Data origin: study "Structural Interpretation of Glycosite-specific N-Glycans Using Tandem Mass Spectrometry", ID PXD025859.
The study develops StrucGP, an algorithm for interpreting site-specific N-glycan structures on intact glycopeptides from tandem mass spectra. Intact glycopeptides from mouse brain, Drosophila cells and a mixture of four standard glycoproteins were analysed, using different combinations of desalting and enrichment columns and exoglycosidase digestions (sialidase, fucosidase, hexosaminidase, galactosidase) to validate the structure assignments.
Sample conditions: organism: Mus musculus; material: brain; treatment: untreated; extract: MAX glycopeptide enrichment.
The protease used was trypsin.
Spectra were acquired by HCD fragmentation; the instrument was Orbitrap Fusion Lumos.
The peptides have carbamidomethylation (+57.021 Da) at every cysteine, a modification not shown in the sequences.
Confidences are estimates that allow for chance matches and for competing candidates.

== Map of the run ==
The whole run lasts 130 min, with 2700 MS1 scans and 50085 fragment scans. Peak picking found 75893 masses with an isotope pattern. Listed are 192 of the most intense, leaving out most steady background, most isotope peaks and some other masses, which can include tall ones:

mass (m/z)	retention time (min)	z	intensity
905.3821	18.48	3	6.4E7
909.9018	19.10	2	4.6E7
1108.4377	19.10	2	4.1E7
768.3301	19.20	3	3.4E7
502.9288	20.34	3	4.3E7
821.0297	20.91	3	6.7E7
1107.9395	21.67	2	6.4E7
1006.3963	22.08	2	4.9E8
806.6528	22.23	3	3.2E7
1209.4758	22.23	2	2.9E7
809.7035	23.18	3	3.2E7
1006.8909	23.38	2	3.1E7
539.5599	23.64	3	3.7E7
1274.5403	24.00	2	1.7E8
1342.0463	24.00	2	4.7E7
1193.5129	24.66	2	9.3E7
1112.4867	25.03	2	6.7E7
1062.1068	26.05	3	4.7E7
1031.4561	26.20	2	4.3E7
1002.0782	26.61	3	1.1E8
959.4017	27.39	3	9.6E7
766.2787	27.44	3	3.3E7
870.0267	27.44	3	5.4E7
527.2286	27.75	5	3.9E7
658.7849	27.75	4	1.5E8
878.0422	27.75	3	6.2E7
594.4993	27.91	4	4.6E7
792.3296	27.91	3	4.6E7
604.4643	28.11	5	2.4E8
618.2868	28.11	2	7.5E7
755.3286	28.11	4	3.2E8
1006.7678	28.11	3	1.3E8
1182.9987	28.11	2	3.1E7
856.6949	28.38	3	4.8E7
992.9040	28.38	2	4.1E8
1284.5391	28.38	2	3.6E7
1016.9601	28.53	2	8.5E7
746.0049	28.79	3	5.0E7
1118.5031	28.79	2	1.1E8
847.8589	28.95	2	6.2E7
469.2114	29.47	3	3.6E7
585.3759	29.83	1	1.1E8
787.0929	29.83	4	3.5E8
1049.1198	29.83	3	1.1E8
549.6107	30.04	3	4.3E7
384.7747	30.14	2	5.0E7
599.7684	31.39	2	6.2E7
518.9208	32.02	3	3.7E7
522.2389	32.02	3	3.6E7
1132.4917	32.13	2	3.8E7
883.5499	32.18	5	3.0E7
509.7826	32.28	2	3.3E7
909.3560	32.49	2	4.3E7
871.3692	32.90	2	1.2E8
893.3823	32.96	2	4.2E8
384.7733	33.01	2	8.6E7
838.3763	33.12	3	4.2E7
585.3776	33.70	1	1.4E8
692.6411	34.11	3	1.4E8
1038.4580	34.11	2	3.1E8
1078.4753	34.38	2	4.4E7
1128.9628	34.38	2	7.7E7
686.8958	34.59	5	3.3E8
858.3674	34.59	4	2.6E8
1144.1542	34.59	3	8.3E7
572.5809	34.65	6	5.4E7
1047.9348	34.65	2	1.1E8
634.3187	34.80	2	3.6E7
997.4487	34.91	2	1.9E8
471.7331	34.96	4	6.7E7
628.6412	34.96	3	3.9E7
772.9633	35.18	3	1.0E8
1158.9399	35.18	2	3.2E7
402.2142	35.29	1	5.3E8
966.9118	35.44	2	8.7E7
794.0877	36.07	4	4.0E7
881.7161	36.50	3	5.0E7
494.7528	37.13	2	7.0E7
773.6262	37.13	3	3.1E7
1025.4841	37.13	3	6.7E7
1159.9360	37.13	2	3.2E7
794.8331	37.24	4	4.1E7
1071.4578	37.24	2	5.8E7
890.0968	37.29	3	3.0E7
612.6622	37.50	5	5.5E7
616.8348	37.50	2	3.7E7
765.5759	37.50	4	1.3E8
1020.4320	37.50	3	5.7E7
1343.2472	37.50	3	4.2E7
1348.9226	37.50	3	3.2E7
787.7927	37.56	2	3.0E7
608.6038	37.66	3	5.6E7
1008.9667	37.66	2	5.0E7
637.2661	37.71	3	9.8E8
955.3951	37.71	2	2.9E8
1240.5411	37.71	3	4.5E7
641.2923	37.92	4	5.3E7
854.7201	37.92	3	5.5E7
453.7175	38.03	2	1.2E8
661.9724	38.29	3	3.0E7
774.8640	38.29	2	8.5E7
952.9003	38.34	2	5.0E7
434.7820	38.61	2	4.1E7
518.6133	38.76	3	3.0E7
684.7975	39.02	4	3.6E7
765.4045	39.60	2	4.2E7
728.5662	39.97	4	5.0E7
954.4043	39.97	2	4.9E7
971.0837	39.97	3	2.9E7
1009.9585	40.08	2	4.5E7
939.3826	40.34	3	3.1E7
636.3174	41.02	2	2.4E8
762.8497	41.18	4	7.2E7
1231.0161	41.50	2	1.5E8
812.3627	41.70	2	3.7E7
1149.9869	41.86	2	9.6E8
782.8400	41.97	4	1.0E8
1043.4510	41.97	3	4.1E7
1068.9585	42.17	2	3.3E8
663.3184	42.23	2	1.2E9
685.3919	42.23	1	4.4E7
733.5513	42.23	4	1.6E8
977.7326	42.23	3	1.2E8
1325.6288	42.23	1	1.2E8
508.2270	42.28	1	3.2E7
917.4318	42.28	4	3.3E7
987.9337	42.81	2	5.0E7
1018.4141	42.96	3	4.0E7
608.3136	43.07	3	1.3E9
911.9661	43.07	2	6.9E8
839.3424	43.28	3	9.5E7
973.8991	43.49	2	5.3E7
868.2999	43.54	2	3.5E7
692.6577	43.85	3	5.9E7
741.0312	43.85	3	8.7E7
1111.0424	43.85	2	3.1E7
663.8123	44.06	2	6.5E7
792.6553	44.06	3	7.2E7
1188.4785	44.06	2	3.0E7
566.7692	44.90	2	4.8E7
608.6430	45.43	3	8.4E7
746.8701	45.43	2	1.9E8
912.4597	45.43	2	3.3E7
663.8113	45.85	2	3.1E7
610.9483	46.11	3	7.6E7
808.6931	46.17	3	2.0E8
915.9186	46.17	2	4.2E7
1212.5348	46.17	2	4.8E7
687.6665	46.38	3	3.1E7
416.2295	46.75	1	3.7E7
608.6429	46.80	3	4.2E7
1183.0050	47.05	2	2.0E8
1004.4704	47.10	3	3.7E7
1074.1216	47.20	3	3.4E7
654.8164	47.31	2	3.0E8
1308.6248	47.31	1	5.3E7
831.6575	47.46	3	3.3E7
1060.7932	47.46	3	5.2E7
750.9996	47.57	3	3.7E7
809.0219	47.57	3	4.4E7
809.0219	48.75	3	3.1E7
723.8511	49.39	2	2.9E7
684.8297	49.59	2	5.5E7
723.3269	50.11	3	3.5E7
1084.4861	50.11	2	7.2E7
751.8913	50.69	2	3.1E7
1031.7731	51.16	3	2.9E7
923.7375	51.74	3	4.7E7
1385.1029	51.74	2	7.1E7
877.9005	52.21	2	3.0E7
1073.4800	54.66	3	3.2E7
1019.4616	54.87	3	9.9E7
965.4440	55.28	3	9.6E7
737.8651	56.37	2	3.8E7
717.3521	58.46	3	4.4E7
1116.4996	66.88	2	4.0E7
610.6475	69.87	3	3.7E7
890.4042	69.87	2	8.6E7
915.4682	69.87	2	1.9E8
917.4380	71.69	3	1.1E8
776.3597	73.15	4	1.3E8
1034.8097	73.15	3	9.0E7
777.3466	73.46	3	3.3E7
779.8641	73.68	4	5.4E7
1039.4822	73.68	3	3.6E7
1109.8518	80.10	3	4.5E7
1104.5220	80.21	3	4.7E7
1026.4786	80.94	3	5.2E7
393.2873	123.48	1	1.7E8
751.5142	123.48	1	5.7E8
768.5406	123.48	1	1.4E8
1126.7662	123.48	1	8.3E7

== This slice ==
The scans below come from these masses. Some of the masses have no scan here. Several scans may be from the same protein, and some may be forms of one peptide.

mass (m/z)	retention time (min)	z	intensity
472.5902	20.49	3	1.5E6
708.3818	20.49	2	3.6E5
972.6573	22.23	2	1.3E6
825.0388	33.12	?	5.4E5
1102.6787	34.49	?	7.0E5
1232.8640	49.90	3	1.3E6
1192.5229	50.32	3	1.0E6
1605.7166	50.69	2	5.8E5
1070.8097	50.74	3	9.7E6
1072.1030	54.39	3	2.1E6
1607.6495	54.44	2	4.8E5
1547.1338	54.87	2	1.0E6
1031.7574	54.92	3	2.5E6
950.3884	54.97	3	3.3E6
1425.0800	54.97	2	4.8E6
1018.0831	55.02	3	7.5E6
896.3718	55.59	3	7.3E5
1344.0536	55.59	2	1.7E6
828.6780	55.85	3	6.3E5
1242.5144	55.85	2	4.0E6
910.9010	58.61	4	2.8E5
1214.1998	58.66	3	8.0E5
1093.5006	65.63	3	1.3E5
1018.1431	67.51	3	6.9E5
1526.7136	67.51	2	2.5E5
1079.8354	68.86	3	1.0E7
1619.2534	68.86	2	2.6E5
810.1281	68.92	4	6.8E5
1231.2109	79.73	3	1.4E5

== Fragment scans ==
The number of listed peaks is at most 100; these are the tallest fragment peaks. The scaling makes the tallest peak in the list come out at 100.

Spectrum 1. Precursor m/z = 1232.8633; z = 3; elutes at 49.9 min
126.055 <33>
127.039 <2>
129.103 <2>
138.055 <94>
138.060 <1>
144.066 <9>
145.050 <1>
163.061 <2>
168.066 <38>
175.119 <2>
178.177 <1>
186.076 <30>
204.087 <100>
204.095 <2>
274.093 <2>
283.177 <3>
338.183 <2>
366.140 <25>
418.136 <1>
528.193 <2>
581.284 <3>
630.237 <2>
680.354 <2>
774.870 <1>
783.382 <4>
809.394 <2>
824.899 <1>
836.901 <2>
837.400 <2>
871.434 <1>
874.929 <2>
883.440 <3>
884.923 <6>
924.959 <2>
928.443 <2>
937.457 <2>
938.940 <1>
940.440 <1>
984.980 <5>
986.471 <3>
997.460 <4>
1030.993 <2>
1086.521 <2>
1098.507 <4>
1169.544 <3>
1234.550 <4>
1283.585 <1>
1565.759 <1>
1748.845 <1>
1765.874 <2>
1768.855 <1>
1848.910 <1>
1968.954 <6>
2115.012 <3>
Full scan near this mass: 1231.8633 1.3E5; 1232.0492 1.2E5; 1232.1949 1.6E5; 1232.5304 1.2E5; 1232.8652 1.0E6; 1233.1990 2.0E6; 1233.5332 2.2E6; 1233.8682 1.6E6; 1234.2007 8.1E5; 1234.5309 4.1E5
Candidate: ISPGKN[Glycan:HexNAc4Hex6Fuc1]ATGMEVGWYR (confidence 0.90)
Protein: Myelin-oligodendrocyte glycoprotein (Mog, Q61885)
Fragment annotation:
204.087,oxonium HexNAc
138.055,oxonium HexNAc fragment
168.066,oxonium HexNAc-2H2O
186.076,oxonium HexNAc-H2O
366.140,oxonium HexHexNAc
144.066,oxonium HexNAc fragment
1968.954,Y1
984.980,Y1++
783.382,y14++
997.460,y8
1098.507,y9
1169.544,y10
2115.012,Y1+Fuc
883.440,Y0++
283.177,internal-PGK
581.284,y4
1765.874,Y0
680.354,y5
338.183,y2
528.193,oxonium Hex2HexNAc
1086.521,b11
175.119,y1
809.394,y6
940.440,y7
1283.585,y11
774.870,y14-NH3++
1565.759,y14

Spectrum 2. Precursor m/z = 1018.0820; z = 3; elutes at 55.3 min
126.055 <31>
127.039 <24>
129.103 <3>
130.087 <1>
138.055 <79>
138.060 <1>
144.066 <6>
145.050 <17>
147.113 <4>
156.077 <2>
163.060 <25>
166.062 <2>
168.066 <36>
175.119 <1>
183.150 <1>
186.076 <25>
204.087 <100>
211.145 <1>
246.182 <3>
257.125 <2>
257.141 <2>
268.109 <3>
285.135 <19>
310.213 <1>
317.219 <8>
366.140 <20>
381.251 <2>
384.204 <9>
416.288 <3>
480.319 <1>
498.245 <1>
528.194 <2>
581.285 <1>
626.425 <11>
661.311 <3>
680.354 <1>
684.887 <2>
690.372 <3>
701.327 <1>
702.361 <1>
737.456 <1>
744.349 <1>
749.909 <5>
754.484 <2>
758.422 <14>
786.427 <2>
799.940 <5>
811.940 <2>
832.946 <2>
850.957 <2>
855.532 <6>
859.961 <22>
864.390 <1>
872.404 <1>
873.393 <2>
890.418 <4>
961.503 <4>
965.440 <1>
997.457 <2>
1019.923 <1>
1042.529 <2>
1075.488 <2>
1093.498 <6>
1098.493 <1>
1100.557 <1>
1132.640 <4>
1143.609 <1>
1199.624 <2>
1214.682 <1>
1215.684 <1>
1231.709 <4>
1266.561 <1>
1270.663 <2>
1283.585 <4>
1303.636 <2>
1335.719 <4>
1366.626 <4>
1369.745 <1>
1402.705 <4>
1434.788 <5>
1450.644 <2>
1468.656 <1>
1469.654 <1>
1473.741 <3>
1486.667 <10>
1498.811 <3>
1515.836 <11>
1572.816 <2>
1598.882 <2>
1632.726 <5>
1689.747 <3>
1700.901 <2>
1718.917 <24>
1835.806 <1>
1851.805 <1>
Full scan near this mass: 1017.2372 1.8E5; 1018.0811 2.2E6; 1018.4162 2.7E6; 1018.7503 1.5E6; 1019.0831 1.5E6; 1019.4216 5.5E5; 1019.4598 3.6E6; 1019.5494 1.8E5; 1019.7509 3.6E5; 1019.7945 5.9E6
Candidate: N[Glycan:HexNAc4Hex5Fuc1]ATGMEVGWYR (confidence 0.90)
Protein: Myelin-oligodendrocyte glycoprotein (Mog, Q61885)
Fragment annotation:
204.087,oxonium HexNAc
138.055,oxonium HexNAc fragment
168.066,oxonium HexNAc-2H2O
186.076,oxonium HexNAc-H2O
366.140,oxonium HexHexNAc
1486.667,Y1
144.066,oxonium HexNAc fragment
1632.726,Y1+Fuc
1283.585,Y0
1689.747,Y2
528.194,oxonium Hex2HexNAc
997.457,y8
1835.806,Y2+Fuc
680.354,y5
1851.805,Y3
581.285,y4
175.119,y1

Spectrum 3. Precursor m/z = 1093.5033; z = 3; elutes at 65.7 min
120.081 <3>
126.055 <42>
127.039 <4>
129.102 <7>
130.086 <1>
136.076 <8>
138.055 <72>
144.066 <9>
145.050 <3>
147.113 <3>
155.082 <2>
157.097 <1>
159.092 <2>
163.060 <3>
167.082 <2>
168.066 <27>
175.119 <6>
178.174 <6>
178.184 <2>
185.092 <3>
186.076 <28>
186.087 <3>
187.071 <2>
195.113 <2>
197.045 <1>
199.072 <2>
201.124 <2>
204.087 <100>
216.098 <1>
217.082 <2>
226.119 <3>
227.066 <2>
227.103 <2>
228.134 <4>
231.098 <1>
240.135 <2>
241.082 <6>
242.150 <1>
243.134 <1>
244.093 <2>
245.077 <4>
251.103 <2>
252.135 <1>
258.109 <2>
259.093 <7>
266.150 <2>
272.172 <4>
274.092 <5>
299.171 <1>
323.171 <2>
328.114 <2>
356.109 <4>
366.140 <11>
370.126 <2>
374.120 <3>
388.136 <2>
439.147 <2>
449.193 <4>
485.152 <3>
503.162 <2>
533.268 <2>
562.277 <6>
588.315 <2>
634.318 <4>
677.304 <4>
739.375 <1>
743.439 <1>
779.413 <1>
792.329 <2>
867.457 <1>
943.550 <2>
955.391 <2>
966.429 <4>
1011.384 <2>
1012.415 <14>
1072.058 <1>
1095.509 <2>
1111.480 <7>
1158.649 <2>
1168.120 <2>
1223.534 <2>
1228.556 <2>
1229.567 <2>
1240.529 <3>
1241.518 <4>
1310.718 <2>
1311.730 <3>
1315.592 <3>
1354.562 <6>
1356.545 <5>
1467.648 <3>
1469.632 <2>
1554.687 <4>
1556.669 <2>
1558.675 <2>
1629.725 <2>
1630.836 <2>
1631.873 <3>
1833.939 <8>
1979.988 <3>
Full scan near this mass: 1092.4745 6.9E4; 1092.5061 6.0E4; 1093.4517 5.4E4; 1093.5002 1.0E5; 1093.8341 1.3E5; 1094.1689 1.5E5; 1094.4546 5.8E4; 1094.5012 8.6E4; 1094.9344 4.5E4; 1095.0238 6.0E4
Candidate: VQNMSQSIEVLNLR plus an N-glycan near 1648 Da; its composition is open (confidence 0.90)
Protein: Noelin-3 (Olfm3, P63056)
Fragment annotation:
204.087,oxonium HexNAc
138.055,oxonium HexNAc fragment
186.076,oxonium HexNAc-H2O
168.066,oxonium HexNAc-2H2O
366.140,oxonium HexHexNAc
144.066,oxonium HexNAc fragment
1833.939,Y1
175.119,y1
228.134,b2
1979.988,Y1+Fuc
1158.649,y10
201.124,internal-SI
943.550,y8
216.098,internal-SQ
243.134,internal-IE
743.439,y6

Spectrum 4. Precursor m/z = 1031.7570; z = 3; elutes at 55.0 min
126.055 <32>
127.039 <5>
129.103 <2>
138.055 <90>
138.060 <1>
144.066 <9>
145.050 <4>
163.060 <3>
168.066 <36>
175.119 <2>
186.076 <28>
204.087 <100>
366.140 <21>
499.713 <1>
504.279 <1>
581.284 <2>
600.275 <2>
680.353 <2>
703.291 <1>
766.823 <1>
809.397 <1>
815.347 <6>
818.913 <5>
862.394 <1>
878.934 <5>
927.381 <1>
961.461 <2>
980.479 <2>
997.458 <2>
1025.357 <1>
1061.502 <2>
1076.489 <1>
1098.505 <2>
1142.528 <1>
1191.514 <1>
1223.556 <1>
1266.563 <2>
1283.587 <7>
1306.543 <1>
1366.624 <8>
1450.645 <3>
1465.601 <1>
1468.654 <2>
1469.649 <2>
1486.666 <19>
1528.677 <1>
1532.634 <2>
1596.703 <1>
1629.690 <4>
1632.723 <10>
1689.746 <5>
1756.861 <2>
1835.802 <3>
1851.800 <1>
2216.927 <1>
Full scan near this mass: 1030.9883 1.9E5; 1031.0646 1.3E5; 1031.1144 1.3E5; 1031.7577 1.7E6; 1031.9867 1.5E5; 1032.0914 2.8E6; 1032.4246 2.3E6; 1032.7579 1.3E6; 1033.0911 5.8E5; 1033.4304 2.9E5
Candidate: N[Glycan:HexNAc5Hex4Fuc1]ATGMEVGWYR (confidence 0.90)
Protein: Myelin-oligodendrocyte glycoprotein (Mog, Q61885)
Fragment annotation:
204.087,oxonium HexNAc
138.055,oxonium HexNAc fragment
168.066,oxonium HexNAc-2H2O
186.076,oxonium HexNAc-H2O
366.140,oxonium HexHexNAc
1486.666,Y1
1632.723,Y1+Fuc
144.066,oxonium HexNAc fragment
1283.587,Y0
1689.746,Y2
1835.802,Y2+Fuc
997.458,y8
680.353,y5
175.119,y1
1098.505,y9
581.284,y4
1851.800,Y3
809.397,y6

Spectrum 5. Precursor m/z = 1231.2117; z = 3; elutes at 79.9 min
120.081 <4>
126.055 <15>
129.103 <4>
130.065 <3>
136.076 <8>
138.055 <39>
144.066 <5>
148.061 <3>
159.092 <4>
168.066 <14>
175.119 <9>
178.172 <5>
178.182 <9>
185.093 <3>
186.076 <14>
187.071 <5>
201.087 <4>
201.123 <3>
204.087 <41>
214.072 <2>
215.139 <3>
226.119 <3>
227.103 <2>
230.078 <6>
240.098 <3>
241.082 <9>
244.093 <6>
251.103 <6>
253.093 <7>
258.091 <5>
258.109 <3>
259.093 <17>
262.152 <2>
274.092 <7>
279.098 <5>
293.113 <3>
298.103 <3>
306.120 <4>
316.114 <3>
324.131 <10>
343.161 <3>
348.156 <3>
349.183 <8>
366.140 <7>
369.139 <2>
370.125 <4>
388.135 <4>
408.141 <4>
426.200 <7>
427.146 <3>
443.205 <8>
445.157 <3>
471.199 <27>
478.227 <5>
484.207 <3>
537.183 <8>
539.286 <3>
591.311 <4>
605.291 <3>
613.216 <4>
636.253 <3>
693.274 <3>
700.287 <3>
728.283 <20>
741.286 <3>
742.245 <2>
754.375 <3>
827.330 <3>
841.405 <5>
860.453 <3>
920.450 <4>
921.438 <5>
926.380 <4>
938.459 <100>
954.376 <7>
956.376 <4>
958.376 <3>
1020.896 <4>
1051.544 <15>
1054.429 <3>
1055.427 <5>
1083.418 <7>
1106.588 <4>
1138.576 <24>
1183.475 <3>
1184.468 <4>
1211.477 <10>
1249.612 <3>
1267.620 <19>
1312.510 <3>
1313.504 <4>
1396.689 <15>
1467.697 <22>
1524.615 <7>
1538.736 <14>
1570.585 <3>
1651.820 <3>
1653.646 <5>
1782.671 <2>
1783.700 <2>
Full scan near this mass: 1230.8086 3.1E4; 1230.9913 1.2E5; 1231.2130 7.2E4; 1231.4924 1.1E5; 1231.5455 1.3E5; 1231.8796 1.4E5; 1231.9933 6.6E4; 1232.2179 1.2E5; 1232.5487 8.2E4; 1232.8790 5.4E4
Candidate: HDAFPCPEEQGQQEEEELAAEESLPSYLESSR (confidence 0.99)
Protein: 480-kDa ankyrinG (Ank3, W6PPR4)
Fragment annotation:
938.459,y8
471.199,b4
1138.576,y10
1467.697,y13
728.283,b6
1267.620,y11
259.093,internal-EE
1051.544,y9
1538.736,y14
324.131,b3
1211.477,b10
175.119,y1
241.082,internal-EE-H2O
443.205,a4
349.183,y3
136.076,imm. Y
1083.418,b9
253.093,b2
954.376,b8
1524.615,b13
251.103,internal-SY
478.227,y4
921.438,y8-NH3
1055.427,a9
187.071,internal-DA
841.405,y7
258.091,internal-PC
591.311,y5
388.135,internal-EEE
306.120,b3-H2O
201.087,internal-AE
926.380,a8
1020.896,b17++
370.125,internal-EEE-H2O
956.376,b16++
920.450,y8-H2O
120.081,imm. F
754.375,y6
700.287,a6
1651.820,y15
201.123,internal-SL
1249.612,y11-H2O
741.286,internal-PCPEEQ
484.207,internal-PEEQ
258.109,internal-EQ
240.098,internal-EQ-H2O
827.330,b14++
348.156,internal-PSY
185.093,internal-PS
262.152,y2
227.103,internal-PE

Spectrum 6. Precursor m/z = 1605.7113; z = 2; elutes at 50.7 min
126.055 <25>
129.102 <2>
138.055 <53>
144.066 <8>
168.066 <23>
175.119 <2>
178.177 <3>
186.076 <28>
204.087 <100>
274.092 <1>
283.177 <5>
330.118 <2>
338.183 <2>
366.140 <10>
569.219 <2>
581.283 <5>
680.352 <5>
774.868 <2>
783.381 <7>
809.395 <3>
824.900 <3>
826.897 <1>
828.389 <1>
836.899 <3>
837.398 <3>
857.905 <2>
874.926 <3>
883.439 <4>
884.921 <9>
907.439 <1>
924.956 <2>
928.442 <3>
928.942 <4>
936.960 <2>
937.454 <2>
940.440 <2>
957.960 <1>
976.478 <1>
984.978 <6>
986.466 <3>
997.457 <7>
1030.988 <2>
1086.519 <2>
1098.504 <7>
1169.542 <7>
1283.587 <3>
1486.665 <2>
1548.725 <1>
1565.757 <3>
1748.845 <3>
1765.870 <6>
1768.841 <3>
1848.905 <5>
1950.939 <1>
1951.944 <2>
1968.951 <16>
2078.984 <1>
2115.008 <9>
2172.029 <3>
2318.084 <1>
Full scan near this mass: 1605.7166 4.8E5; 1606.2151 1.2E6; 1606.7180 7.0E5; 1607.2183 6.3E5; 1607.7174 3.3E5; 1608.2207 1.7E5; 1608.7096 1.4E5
Candidate: ISPGKN[Glycan:HexNAc4Hex3Fuc1]ATGMEVGWYR (confidence 0.90)
Protein: Myelin-oligodendrocyte glycoprotein (Mog, Q61885)
Fragment annotation:
204.087,oxonium HexNAc
138.055,oxonium HexNAc fragment
186.076,oxonium HexNAc-H2O
168.066,oxonium HexNAc-2H2O
1968.951,Y1
366.140,oxonium HexHexNAc
2115.008,Y1+Fuc
144.066,oxonium HexNAc fragment
783.381,y14++
1169.542,y10
997.457,y8
1098.504,y9
1765.870,Y0
984.978,Y1++
581.283,y4
283.177,internal-PGK
680.352,y5
883.439,Y0++
2172.029,Y2
1283.587,y11
1565.757,y14
809.395,y6
175.119,y1
774.868,y14-NH3++
338.183,y2
1086.519,b11
940.440,y7
2318.084,Y2+Fuc
826.897,y15++
1548.725,y14-NH3

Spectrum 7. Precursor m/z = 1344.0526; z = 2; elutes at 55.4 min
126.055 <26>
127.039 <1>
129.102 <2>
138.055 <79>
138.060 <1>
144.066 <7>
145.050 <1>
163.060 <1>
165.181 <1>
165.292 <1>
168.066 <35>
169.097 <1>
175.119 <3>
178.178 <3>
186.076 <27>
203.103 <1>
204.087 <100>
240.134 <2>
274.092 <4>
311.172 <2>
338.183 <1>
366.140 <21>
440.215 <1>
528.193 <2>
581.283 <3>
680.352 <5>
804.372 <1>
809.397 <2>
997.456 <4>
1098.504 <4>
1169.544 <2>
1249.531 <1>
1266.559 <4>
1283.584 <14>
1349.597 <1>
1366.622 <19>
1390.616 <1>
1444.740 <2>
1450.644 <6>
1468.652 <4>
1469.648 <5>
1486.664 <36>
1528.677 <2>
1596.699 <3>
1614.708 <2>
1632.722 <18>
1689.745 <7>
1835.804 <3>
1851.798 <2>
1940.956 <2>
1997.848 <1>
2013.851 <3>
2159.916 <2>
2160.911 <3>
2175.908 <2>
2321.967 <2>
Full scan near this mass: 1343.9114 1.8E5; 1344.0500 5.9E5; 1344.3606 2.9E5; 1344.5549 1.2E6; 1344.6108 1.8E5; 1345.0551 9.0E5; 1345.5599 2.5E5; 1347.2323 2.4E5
Candidate: N[Glycan:HexNAc3Hex4Fuc1]ATGMEVGWYR (confidence 0.90)
Protein: Myelin-oligodendrocyte glycoprotein (Mog, Q61885)
Fragment annotation:
204.087,oxonium HexNAc
138.055,oxonium HexNAc fragment
1486.664,Y1
168.066,oxonium HexNAc-2H2O
186.076,oxonium HexNAc-H2O
366.140,oxonium HexHexNAc
1632.722,Y1+Fuc
1283.584,Y0
144.066,oxonium HexNAc fragment
1689.745,Y2
680.352,y5
1098.504,y9
997.456,y8
581.283,y4
1835.804,Y2+Fuc
175.119,y1
2013.851,Y4
1169.544,y10
1851.798,Y3
2175.908,Y5
809.397,y6
528.193,oxonium Hex2HexNAc
338.183,y2

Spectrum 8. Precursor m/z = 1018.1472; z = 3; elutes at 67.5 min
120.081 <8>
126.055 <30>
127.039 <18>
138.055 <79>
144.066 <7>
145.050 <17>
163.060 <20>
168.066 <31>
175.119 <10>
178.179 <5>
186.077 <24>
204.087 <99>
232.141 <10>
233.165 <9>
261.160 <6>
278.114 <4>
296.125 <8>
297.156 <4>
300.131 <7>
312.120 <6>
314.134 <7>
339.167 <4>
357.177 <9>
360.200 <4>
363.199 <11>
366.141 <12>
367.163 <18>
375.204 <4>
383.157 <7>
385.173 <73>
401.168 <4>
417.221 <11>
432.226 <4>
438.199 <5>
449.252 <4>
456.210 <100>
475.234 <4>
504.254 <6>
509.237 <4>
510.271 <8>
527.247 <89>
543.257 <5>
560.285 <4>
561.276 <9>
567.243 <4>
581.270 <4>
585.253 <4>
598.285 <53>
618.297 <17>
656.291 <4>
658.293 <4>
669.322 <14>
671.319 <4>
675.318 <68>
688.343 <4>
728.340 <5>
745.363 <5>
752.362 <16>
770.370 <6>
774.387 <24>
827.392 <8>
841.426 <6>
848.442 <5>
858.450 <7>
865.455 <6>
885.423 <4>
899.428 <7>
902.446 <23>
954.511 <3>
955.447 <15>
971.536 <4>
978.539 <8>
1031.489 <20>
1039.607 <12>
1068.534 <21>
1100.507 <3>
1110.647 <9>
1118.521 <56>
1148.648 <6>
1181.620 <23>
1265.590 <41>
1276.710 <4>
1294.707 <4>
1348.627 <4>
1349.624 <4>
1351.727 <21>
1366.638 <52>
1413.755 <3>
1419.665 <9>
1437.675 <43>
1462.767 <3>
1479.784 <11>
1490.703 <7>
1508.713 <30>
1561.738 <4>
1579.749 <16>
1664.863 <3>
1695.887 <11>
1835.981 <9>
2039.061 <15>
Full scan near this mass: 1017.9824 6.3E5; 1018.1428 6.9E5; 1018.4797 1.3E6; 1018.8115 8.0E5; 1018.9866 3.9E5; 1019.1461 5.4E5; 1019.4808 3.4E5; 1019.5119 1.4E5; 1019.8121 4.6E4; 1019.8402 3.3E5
Candidate: LFNGQQGIIIQNFSTR with an N-glycan of about 1216 Da, composition not settled (confidence 0.90)
Protein: Neuronal growth regulator 1 (Negr1, Q80Z24)
Fragment annotation:
204.087,oxonium HexNAc
138.055,oxonium HexNAc fragment
168.066,oxonium HexNAc-2H2O
186.077,oxonium HexNAc-H2O
2039.061,Y1
366.141,oxonium HexHexNAc
363.199,y3
175.119,y1
233.165,a2
1835.981,Y0
120.081,imm. F
978.539,y8
510.271,y4
144.066,oxonium HexNAc fragment
300.131,internal-NGQ
858.450,b8
841.426,b8-NH3
261.160,b2
1148.648,y10
865.455,y7
745.363,b7
728.340,b7-NH3
543.257,b5-NH3
688.343,b6
671.319,b6-NH3
560.285,b5
971.536,b9
375.204,b3
432.226,b4
1276.710,y11
954.511,b9-NH3

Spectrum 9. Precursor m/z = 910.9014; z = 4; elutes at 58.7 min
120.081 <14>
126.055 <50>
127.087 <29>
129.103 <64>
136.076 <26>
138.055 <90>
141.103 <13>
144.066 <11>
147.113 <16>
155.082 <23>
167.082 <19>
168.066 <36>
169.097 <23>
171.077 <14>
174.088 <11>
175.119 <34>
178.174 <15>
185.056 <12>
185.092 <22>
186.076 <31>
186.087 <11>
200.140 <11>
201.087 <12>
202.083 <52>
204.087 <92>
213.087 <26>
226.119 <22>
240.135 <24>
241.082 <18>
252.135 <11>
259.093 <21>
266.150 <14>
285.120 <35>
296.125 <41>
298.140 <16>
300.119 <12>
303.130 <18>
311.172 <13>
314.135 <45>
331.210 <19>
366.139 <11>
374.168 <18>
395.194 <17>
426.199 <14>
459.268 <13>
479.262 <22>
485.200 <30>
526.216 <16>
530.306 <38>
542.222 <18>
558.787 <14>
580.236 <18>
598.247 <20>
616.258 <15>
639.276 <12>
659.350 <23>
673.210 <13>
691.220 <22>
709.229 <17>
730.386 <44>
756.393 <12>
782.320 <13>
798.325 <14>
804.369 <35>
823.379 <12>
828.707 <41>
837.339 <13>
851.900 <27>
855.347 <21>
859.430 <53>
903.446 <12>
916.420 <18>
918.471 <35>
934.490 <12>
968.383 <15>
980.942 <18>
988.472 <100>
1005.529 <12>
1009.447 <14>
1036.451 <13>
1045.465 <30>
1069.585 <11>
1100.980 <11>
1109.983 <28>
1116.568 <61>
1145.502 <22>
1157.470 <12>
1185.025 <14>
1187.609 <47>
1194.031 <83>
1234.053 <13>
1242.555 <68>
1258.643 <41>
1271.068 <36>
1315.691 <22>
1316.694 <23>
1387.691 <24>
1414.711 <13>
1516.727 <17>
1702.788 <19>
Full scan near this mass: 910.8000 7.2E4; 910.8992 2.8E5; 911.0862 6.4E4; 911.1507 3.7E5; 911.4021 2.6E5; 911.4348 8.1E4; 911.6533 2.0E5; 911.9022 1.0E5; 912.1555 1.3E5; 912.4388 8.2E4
Candidate: NSTPSEPDSGQGPPAEEEEGEEEAAKEEAEAQGVR (confidence 0.99)
Protein: Hepatoma-derived growth factor (Hdgf, P51859)
Fragment annotation:
988.472,y9
1194.031,y22++
1242.555,y23++
1116.568,y10
859.430,y8
202.083,b2
1187.609,y11
314.135,internal-PSE
730.386,y7
296.125,internal-PSE-H2O
1258.643,y12
828.707,y23+++
530.306,y5
1271.068,y24++
285.120,b3-H2O
175.119,y1
1045.465,y19++
485.200,internal-PDSGQ
127.087,internal-GP-CO
1109.983,y20++
851.900,y16++
213.087,internal-PD
1387.691,y13
155.082,internal-GP
169.097,internal-PA
659.350,y6
185.092,internal-PS
1145.502,y21++
259.093,internal-EE
598.247,b6-H2O
167.082,internal-PS-H2O
331.210,y3
1702.788,y16
303.130,b3
980.942,y18++
916.420,y17++
542.222,internal-PDSGQG
241.082,internal-EE-H2O
1516.727,y14
395.194,internal-PPAE
526.216,internal-PSEPD
298.140,internal-PAE
616.258,b6
266.150,internal-PPA
1185.025,y22-H2O++
558.787,y10++
141.103,internal-PA-CO
1234.053,y23-NH3++
459.268,y4
1036.451,y19-H2O++
1157.470,b12
185.056,b2-NH3
201.087,internal-AE
300.119,internal-PDS
252.135,internal-GPP
186.087,internal-GQ
1100.980,y20-H2O++
200.140,internal-AK
174.088,a2

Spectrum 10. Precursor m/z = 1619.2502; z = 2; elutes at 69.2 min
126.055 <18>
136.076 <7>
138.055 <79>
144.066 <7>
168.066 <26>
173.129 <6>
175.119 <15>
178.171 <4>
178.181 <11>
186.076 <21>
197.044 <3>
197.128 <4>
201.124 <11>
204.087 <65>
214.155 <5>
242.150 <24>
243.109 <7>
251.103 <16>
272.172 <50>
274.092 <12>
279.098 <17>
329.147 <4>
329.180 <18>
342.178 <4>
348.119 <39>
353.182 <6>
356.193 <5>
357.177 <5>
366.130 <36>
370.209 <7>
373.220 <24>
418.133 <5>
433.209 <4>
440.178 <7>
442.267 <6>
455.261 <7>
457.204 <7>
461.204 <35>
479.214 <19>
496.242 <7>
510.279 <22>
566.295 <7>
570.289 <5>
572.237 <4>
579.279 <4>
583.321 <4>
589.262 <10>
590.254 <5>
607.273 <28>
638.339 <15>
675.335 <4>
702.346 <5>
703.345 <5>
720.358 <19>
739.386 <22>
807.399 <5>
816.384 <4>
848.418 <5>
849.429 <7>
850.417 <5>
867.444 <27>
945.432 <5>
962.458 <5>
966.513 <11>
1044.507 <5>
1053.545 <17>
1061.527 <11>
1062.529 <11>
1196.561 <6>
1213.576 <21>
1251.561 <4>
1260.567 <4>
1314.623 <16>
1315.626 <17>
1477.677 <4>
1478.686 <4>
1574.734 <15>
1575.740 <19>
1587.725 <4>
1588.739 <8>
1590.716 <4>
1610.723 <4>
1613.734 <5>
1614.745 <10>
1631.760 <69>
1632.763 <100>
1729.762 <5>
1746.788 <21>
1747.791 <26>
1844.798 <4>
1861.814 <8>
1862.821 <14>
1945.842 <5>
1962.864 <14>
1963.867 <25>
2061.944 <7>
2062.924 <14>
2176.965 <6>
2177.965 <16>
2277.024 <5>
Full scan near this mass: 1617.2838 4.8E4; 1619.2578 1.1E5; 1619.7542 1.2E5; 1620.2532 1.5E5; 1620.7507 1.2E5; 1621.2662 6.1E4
Candidate: DYSLQIQNVDVTDDGPYTCSVQTQHTPR (confidence 0.99)
Protein: Neuronal growth regulator 1 (Negr1, Q80Z24)
Fragment annotation:
1632.763,y14 M+1
1631.760,y14
272.172,y2
348.119,b3-H2O
366.130,b3
461.204,b4-H2O
607.273,b5
867.444,y7
1747.791,y15 M+1
1963.867,y17 M+1
242.150,internal-LQ
373.220,y3
739.386,y6
510.279,y4
1213.576,y10
1746.788,y15
1575.740,y13 M+1
479.214,b4
720.358,b6
329.180,internal-SLQ
1315.626,y11 M+1
279.098,b2
1053.545,y9
251.103,a2
2177.965,y19 M+1
1314.623,y11
175.119,y1
638.339,y5
1574.734,y13
1962.864,y17
1862.821,y16 M+1
1062.529,b9 M+1
966.513,y8
201.124,internal-SL
1061.527,b9
589.262,b5-H2O
1614.745,y14-NH3
1861.814,y16
136.076,imm. Y
370.209,internal-QIQ
849.429,y7-H2O
243.109,internal-QN
2061.944,y18
457.204,internal-QNVD
455.261,internal-IQNV
2176.965,y19
173.129,internal-SL-CO
442.267,internal-SLQI
356.193,y3-NH3
945.432,b8-NH3
214.155,internal-LQ-CO
962.458,b8
1044.507,b9-NH3
850.417,y7-NH3
1945.842,y17-NH3
1729.762,y15-NH3
848.418,b7
702.346,b6-H2O
1477.677,y12
1478.686,y12 M+1
1844.798,y16-NH3
329.147,internal-NVD
342.178,internal-QNV
1610.723,prec-NH3++
579.279,a5
816.384,y14++

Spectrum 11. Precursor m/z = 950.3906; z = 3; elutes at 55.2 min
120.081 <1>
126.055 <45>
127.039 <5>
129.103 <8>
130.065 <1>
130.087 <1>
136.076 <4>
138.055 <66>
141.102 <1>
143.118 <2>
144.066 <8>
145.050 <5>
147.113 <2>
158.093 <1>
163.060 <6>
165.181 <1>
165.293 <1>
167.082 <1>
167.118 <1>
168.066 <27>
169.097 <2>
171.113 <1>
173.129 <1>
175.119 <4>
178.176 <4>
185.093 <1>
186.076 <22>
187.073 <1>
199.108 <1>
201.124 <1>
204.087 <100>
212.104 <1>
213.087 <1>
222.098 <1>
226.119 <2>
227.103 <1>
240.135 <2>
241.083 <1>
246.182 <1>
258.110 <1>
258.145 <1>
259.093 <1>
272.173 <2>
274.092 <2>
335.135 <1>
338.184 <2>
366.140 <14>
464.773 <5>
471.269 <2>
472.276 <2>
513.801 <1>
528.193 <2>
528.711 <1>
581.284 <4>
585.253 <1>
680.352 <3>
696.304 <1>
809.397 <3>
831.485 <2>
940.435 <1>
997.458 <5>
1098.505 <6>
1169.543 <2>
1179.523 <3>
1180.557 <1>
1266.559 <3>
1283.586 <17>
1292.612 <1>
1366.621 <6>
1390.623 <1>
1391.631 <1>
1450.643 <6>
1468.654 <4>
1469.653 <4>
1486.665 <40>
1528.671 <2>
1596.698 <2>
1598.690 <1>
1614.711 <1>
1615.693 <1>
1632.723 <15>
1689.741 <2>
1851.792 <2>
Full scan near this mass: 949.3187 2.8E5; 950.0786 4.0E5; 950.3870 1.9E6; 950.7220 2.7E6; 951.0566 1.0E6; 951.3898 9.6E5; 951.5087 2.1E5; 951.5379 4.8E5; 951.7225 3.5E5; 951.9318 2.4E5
Candidate: N[Glycan:HexNAc3Hex5Fuc1]ATGMEVGWYR (confidence 0.90)
Protein: Myelin-oligodendrocyte glycoprotein (Mog, Q61885)
Fragment annotation:
204.087,oxonium HexNAc
138.055,oxonium HexNAc fragment
1486.665,Y1
168.066,oxonium HexNAc-2H2O
186.076,oxonium HexNAc-H2O
1283.586,Y0
1632.723,Y1+Fuc
366.140,oxonium HexHexNAc
144.066,oxonium HexNAc fragment
1098.505,y9
997.458,y8
581.284,y4
175.119,y1
136.076,imm. Y
680.352,y5
809.397,y6
1689.741,Y2
338.184,y2
1169.543,y10
528.193,oxonium Hex2HexNAc
1851.792,Y3
940.435,y7
158.093,a2

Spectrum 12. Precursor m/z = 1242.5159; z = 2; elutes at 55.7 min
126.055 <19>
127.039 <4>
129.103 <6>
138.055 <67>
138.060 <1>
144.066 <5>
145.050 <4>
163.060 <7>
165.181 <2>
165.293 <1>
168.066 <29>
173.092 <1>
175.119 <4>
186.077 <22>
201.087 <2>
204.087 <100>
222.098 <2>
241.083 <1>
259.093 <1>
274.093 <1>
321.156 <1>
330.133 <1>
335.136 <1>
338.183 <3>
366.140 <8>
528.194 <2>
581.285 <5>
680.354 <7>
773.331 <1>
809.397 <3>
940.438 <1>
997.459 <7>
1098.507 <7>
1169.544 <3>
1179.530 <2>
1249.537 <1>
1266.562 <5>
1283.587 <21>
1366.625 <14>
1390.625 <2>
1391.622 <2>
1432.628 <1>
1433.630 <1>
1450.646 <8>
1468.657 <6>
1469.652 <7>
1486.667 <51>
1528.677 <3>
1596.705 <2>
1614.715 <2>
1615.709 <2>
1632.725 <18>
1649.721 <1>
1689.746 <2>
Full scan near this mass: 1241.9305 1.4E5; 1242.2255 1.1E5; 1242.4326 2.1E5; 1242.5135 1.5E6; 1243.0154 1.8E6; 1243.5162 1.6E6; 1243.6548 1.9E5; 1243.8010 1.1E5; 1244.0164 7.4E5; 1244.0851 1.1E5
Candidate: N[Glycan:HexNAc2Hex4Fuc1]ATGMEVGWYR (confidence 0.90)
Protein: Myelin-oligodendrocyte glycoprotein (Mog, Q61885)
Fragment annotation:
204.087,oxonium HexNAc
138.055,oxonium HexNAc fragment
1486.667,Y1
168.066,oxonium HexNAc-2H2O
186.077,oxonium HexNAc-H2O
1283.587,Y0
1632.725,Y1+Fuc
366.140,oxonium HexHexNAc
997.459,y8
680.354,y5
1098.507,y9
581.285,y4
144.066,oxonium HexNAc fragment
175.119,y1
809.397,y6
338.183,y2
1169.544,y10
528.194,oxonium Hex2HexNAc
1689.746,Y2
940.438,y7
173.092,internal-AT
321.156,y2-NH3

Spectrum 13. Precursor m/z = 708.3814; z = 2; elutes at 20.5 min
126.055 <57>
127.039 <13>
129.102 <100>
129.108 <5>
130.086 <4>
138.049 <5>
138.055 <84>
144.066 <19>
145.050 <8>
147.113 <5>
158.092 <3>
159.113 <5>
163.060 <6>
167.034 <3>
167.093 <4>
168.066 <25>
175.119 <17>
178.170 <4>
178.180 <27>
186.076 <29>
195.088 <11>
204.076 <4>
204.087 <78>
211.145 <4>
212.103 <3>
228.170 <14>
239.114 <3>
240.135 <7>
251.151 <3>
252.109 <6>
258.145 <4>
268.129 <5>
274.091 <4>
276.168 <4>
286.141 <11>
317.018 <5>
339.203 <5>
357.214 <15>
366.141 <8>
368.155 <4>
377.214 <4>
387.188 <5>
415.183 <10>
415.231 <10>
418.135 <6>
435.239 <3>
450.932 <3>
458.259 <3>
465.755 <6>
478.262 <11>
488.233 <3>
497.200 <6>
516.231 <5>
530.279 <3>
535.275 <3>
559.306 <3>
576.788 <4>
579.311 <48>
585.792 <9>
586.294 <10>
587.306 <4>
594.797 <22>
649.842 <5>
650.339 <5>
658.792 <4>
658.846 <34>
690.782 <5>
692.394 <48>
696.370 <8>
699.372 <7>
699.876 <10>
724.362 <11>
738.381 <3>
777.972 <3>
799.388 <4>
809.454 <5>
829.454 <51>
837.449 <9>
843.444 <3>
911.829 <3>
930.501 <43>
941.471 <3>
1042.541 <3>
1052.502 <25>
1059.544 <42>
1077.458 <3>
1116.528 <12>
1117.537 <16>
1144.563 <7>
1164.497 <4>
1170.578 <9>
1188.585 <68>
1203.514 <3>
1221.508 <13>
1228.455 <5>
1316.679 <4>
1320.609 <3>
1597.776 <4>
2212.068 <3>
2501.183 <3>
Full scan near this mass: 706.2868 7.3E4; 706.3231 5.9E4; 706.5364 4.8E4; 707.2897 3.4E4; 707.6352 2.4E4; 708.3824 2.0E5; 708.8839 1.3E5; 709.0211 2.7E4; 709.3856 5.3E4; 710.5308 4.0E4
Candidate: VKEETHITTTTR (confidence 0.99)
Protein: 480-kDa ankyrinG (Ank3, W6PPR4)
Fragment annotation:
1188.585,y10
829.454,y7
692.394,y6
579.311,y5
930.501,y8
1059.544,y9
658.846,y11++
594.797,y10++
175.119,y1
357.214,b3
228.170,b2
724.362,b6
478.262,y4
699.876,prec-H2O++ M+1
586.294,y10-H2O++ M+1
415.231,y7++
1170.578,y10-H2O
585.792,y10-H2O++
837.449,b7
696.370,a6
699.372,prec-H2O++
240.135,internal-KE-H2O
465.755,y8++
497.200,internal-EETH
809.454,a7
650.339,y11-H2O++ M+1
649.842,y11-H2O++
387.188,internal-KEE
339.203,b3-H2O
211.145,b2-NH3
587.306,b5
258.145,internal-KE
368.155,internal-ETH
276.168,y2
377.214,y3
1316.679,y11
251.151,internal-HI
530.279,y9++
158.092,y1-NH3
239.114,internal-TH
559.306,a5
488.233,internal-KEET

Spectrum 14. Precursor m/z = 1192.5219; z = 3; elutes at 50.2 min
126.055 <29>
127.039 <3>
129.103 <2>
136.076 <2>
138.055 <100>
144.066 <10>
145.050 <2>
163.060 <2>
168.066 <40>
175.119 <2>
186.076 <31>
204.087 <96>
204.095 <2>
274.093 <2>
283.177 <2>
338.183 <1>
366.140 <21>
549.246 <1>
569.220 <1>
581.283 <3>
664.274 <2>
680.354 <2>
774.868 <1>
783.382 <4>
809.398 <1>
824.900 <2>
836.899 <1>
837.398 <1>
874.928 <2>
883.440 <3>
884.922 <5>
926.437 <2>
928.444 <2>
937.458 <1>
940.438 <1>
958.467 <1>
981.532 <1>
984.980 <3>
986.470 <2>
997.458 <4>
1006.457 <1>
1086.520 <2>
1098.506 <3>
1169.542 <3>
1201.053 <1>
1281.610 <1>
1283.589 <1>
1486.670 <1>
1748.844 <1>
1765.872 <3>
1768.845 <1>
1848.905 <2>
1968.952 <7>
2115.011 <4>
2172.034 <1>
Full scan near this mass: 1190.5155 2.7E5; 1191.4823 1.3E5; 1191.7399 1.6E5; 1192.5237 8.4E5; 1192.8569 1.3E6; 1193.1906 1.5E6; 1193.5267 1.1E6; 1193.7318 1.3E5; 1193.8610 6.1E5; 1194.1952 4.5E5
Candidate: ISPGKN[Glycan:HexNAc5Hex4Fuc1]ATGMEVGWYR (confidence 0.90)
Protein: Myelin-oligodendrocyte glycoprotein (Mog, Q61885)
Fragment annotation:
138.055,oxonium HexNAc fragment
204.087,oxonium HexNAc
168.066,oxonium HexNAc-2H2O
186.076,oxonium HexNAc-H2O
366.140,oxonium HexHexNAc
144.066,oxonium HexNAc fragment
1968.952,Y1
2115.011,Y1+Fuc
997.458,y8
783.382,y14++
984.980,Y1++
1098.506,y9
1169.542,y10
1765.872,Y0
883.440,Y0++
581.283,y4
283.177,internal-PGK
680.354,y5
1086.520,b11
175.119,y1
136.076,imm. Y
809.398,y6
774.868,y14-NH3++
338.183,y2
1283.589,y11
2172.034,Y2
940.438,y7

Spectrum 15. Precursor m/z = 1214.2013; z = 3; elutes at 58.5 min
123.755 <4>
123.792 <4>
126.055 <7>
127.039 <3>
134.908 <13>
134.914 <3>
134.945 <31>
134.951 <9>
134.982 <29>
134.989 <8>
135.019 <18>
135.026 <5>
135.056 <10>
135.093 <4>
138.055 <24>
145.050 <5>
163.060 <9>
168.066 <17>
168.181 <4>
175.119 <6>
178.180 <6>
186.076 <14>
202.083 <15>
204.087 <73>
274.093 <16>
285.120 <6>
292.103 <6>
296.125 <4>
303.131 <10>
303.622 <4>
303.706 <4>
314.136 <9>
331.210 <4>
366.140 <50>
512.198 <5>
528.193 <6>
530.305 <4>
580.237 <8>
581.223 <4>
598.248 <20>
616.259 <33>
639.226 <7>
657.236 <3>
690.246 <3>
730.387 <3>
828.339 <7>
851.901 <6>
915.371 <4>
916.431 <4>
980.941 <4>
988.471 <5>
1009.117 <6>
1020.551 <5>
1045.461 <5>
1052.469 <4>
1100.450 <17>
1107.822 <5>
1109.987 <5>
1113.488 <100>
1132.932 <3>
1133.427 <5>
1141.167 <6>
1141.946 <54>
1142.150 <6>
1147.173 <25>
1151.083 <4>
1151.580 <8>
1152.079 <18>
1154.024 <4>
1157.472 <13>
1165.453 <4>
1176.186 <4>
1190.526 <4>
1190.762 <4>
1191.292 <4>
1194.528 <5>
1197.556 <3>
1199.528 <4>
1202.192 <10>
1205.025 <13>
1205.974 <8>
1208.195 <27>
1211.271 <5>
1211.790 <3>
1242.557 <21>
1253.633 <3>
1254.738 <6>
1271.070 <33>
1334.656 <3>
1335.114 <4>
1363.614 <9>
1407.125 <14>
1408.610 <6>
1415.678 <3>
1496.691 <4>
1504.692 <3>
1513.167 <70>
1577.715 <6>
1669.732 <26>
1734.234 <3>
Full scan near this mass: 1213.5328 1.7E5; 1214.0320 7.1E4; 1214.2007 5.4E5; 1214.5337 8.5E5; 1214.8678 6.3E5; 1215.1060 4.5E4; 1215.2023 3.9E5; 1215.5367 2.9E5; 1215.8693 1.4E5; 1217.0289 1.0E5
The same neutral mass as scan 9, in a different charge state and at about the same time. The peaks in common include that scan's y7, y9, y16++, y18++, y19++, y20++, y23++ and y24++.
Candidate: NSTPSEPDSGQGPPAEEEEGEEEAAKEEAEAQGVR (confidence 0.99)
Protein: Hepatoma-derived growth factor (Hdgf, P51859)
Fragment annotation:
1113.488,y32+++
1513.167,y29++
616.259,b6
1271.070,y24++
1208.195,prec-H2O+++
1669.732,y32++
1147.173,y33+++
1242.557,y23++
598.248,b6-H2O
1100.450,b11
202.083,b2
1407.125,y27++
1157.472,b12
303.131,b3
314.136,internal-PSE
1363.614,y26++
828.339,b8
285.120,b3-H2O
851.901,y16++
175.119,y1
1045.461,y19++
1109.987,y20++
988.471,y9
530.305,y5
1176.186,y34+++
296.125,internal-PSE-H2O
915.371,b9
980.941,y18++
331.210,y3
730.387,y7

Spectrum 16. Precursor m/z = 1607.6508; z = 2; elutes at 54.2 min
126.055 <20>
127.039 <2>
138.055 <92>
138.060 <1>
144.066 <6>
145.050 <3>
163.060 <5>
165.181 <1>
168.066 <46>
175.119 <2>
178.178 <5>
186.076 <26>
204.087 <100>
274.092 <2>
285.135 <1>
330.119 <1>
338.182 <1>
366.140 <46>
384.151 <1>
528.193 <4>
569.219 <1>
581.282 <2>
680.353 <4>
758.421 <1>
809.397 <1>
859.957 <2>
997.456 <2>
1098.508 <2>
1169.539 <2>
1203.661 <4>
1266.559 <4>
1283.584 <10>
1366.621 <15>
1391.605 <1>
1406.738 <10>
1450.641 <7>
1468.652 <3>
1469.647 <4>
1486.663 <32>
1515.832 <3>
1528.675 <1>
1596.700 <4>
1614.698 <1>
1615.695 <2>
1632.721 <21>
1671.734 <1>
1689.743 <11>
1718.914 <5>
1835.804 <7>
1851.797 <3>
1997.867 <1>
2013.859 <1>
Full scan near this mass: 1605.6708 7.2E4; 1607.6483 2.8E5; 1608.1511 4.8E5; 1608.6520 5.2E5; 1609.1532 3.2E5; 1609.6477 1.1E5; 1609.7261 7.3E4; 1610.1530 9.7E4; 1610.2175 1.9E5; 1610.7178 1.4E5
Candidate: N[Glycan:HexNAc4Hex6Fuc1]ATGMEVGWYR (confidence 0.90)
Protein: Myelin-oligodendrocyte glycoprotein (Mog, Q61885)
Fragment annotation:
204.087,oxonium HexNAc
138.055,oxonium HexNAc fragment
366.140,oxonium HexHexNAc
168.066,oxonium HexNAc-2H2O
1486.663,Y1
186.076,oxonium HexNAc-H2O
1632.721,Y1+Fuc
1689.743,Y2
1283.584,Y0
1835.804,Y2+Fuc
144.066,oxonium HexNAc fragment
528.193,oxonium Hex2HexNAc
680.353,y5
1851.797,Y3
997.456,y8
1098.508,y9
175.119,y1
581.282,y4
1169.539,y10
2013.859,Y4
338.182,y2
809.397,y6

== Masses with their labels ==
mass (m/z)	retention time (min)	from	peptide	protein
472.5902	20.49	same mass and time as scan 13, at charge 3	VKEETHITTTTR	Ank3
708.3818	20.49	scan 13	VKEETHITTTTR	Ank3
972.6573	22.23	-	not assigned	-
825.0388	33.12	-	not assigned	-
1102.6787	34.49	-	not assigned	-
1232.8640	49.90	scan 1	ISPGKN[Glycan:HexNAc4Hex6Fuc1]ATGMEVGWYR	Mog
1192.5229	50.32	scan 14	ISPGKN[Glycan:HexNAc5Hex4Fuc1]ATGMEVGWYR	Mog
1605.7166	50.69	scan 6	ISPGKN[Glycan:HexNAc4Hex3Fuc1]ATGMEVGWYR	Mog
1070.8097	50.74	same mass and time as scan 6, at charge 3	ISPGKN[Glycan:HexNAc4Hex3Fuc1]ATGMEVGWYR	Mog
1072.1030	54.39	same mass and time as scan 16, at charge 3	N[Glycan:HexNAc4Hex6Fuc1]ATGMEVGWYR	Mog
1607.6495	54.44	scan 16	N[Glycan:HexNAc4Hex6Fuc1]ATGMEVGWYR	Mog
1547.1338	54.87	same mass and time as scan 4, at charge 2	N[Glycan:HexNAc5Hex4Fuc1]ATGMEVGWYR	Mog
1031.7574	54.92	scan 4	N[Glycan:HexNAc5Hex4Fuc1]ATGMEVGWYR	Mog
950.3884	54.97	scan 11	N[Glycan:HexNAc3Hex5Fuc1]ATGMEVGWYR	Mog
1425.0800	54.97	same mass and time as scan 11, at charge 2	N[Glycan:HexNAc3Hex5Fuc1]ATGMEVGWYR	Mog
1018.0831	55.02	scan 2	N[Glycan:HexNAc4Hex5Fuc1]ATGMEVGWYR	Mog
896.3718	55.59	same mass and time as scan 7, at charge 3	N[Glycan:HexNAc3Hex4Fuc1]ATGMEVGWYR	Mog
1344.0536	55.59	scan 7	N[Glycan:HexNAc3Hex4Fuc1]ATGMEVGWYR	Mog
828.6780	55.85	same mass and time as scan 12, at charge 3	N[Glycan:HexNAc2Hex4Fuc1]ATGMEVGWYR	Mog
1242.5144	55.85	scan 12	N[Glycan:HexNAc2Hex4Fuc1]ATGMEVGWYR	Mog
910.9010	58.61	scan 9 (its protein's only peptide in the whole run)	NSTPSEPDSGQGPPAEEEEGEEEAAKEEAEAQGVR	Hdgf (rests on one peptide)
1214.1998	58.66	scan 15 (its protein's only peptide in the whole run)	NSTPSEPDSGQGPPAEEEEGEEEAAKEEAEAQGVR	Hdgf (rests on one peptide)
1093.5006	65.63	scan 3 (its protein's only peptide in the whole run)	VQNMSQSIEVLNLR, glycosylated (about 1648 Da of glycan, composition uncertain)	Olfm3 (rests on one peptide)
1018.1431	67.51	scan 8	LFNGQQGIIIQNFSTR, glycosylated (about 1216 Da of glycan, composition uncertain)	Negr1
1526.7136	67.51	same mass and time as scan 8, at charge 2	LFNGQQGIIIQNFSTR, glycosylated (about 1216 Da of glycan, composition uncertain)	Negr1
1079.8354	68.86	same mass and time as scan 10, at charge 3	DYSLQIQNVDVTDDGPYTCSVQTQHTPR	Negr1
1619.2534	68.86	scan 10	DYSLQIQNVDVTDDGPYTCSVQTQHTPR	Negr1
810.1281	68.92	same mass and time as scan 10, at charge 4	DYSLQIQNVDVTDDGPYTCSVQTQHTPR	Negr1
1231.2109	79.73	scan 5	HDAFPCPEEQGQQEEEELAAEESLPSYLESSR	Ank3

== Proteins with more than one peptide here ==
- Scans 1, 2, 4, 6, 7, 11, 12, 14 and 16: 2 peptides of Myelin-oligodendrocyte glycoprotein (Mog, Q61885). These scans cover residues 54-69 of its 246 residues.
- Scans 5 and 13: 2 peptides of 480-kDa ankyrinG (Ank3, W6PPR4). These scans cover residues 2230-2241 and 2370-2401 of its 4332 residues.
- Scans 8 and 10: 2 peptides of Neuronal growth regulator 1 (Negr1, Q80Z24). These scans cover residues 94-121 and 258-273 of its 348 residues.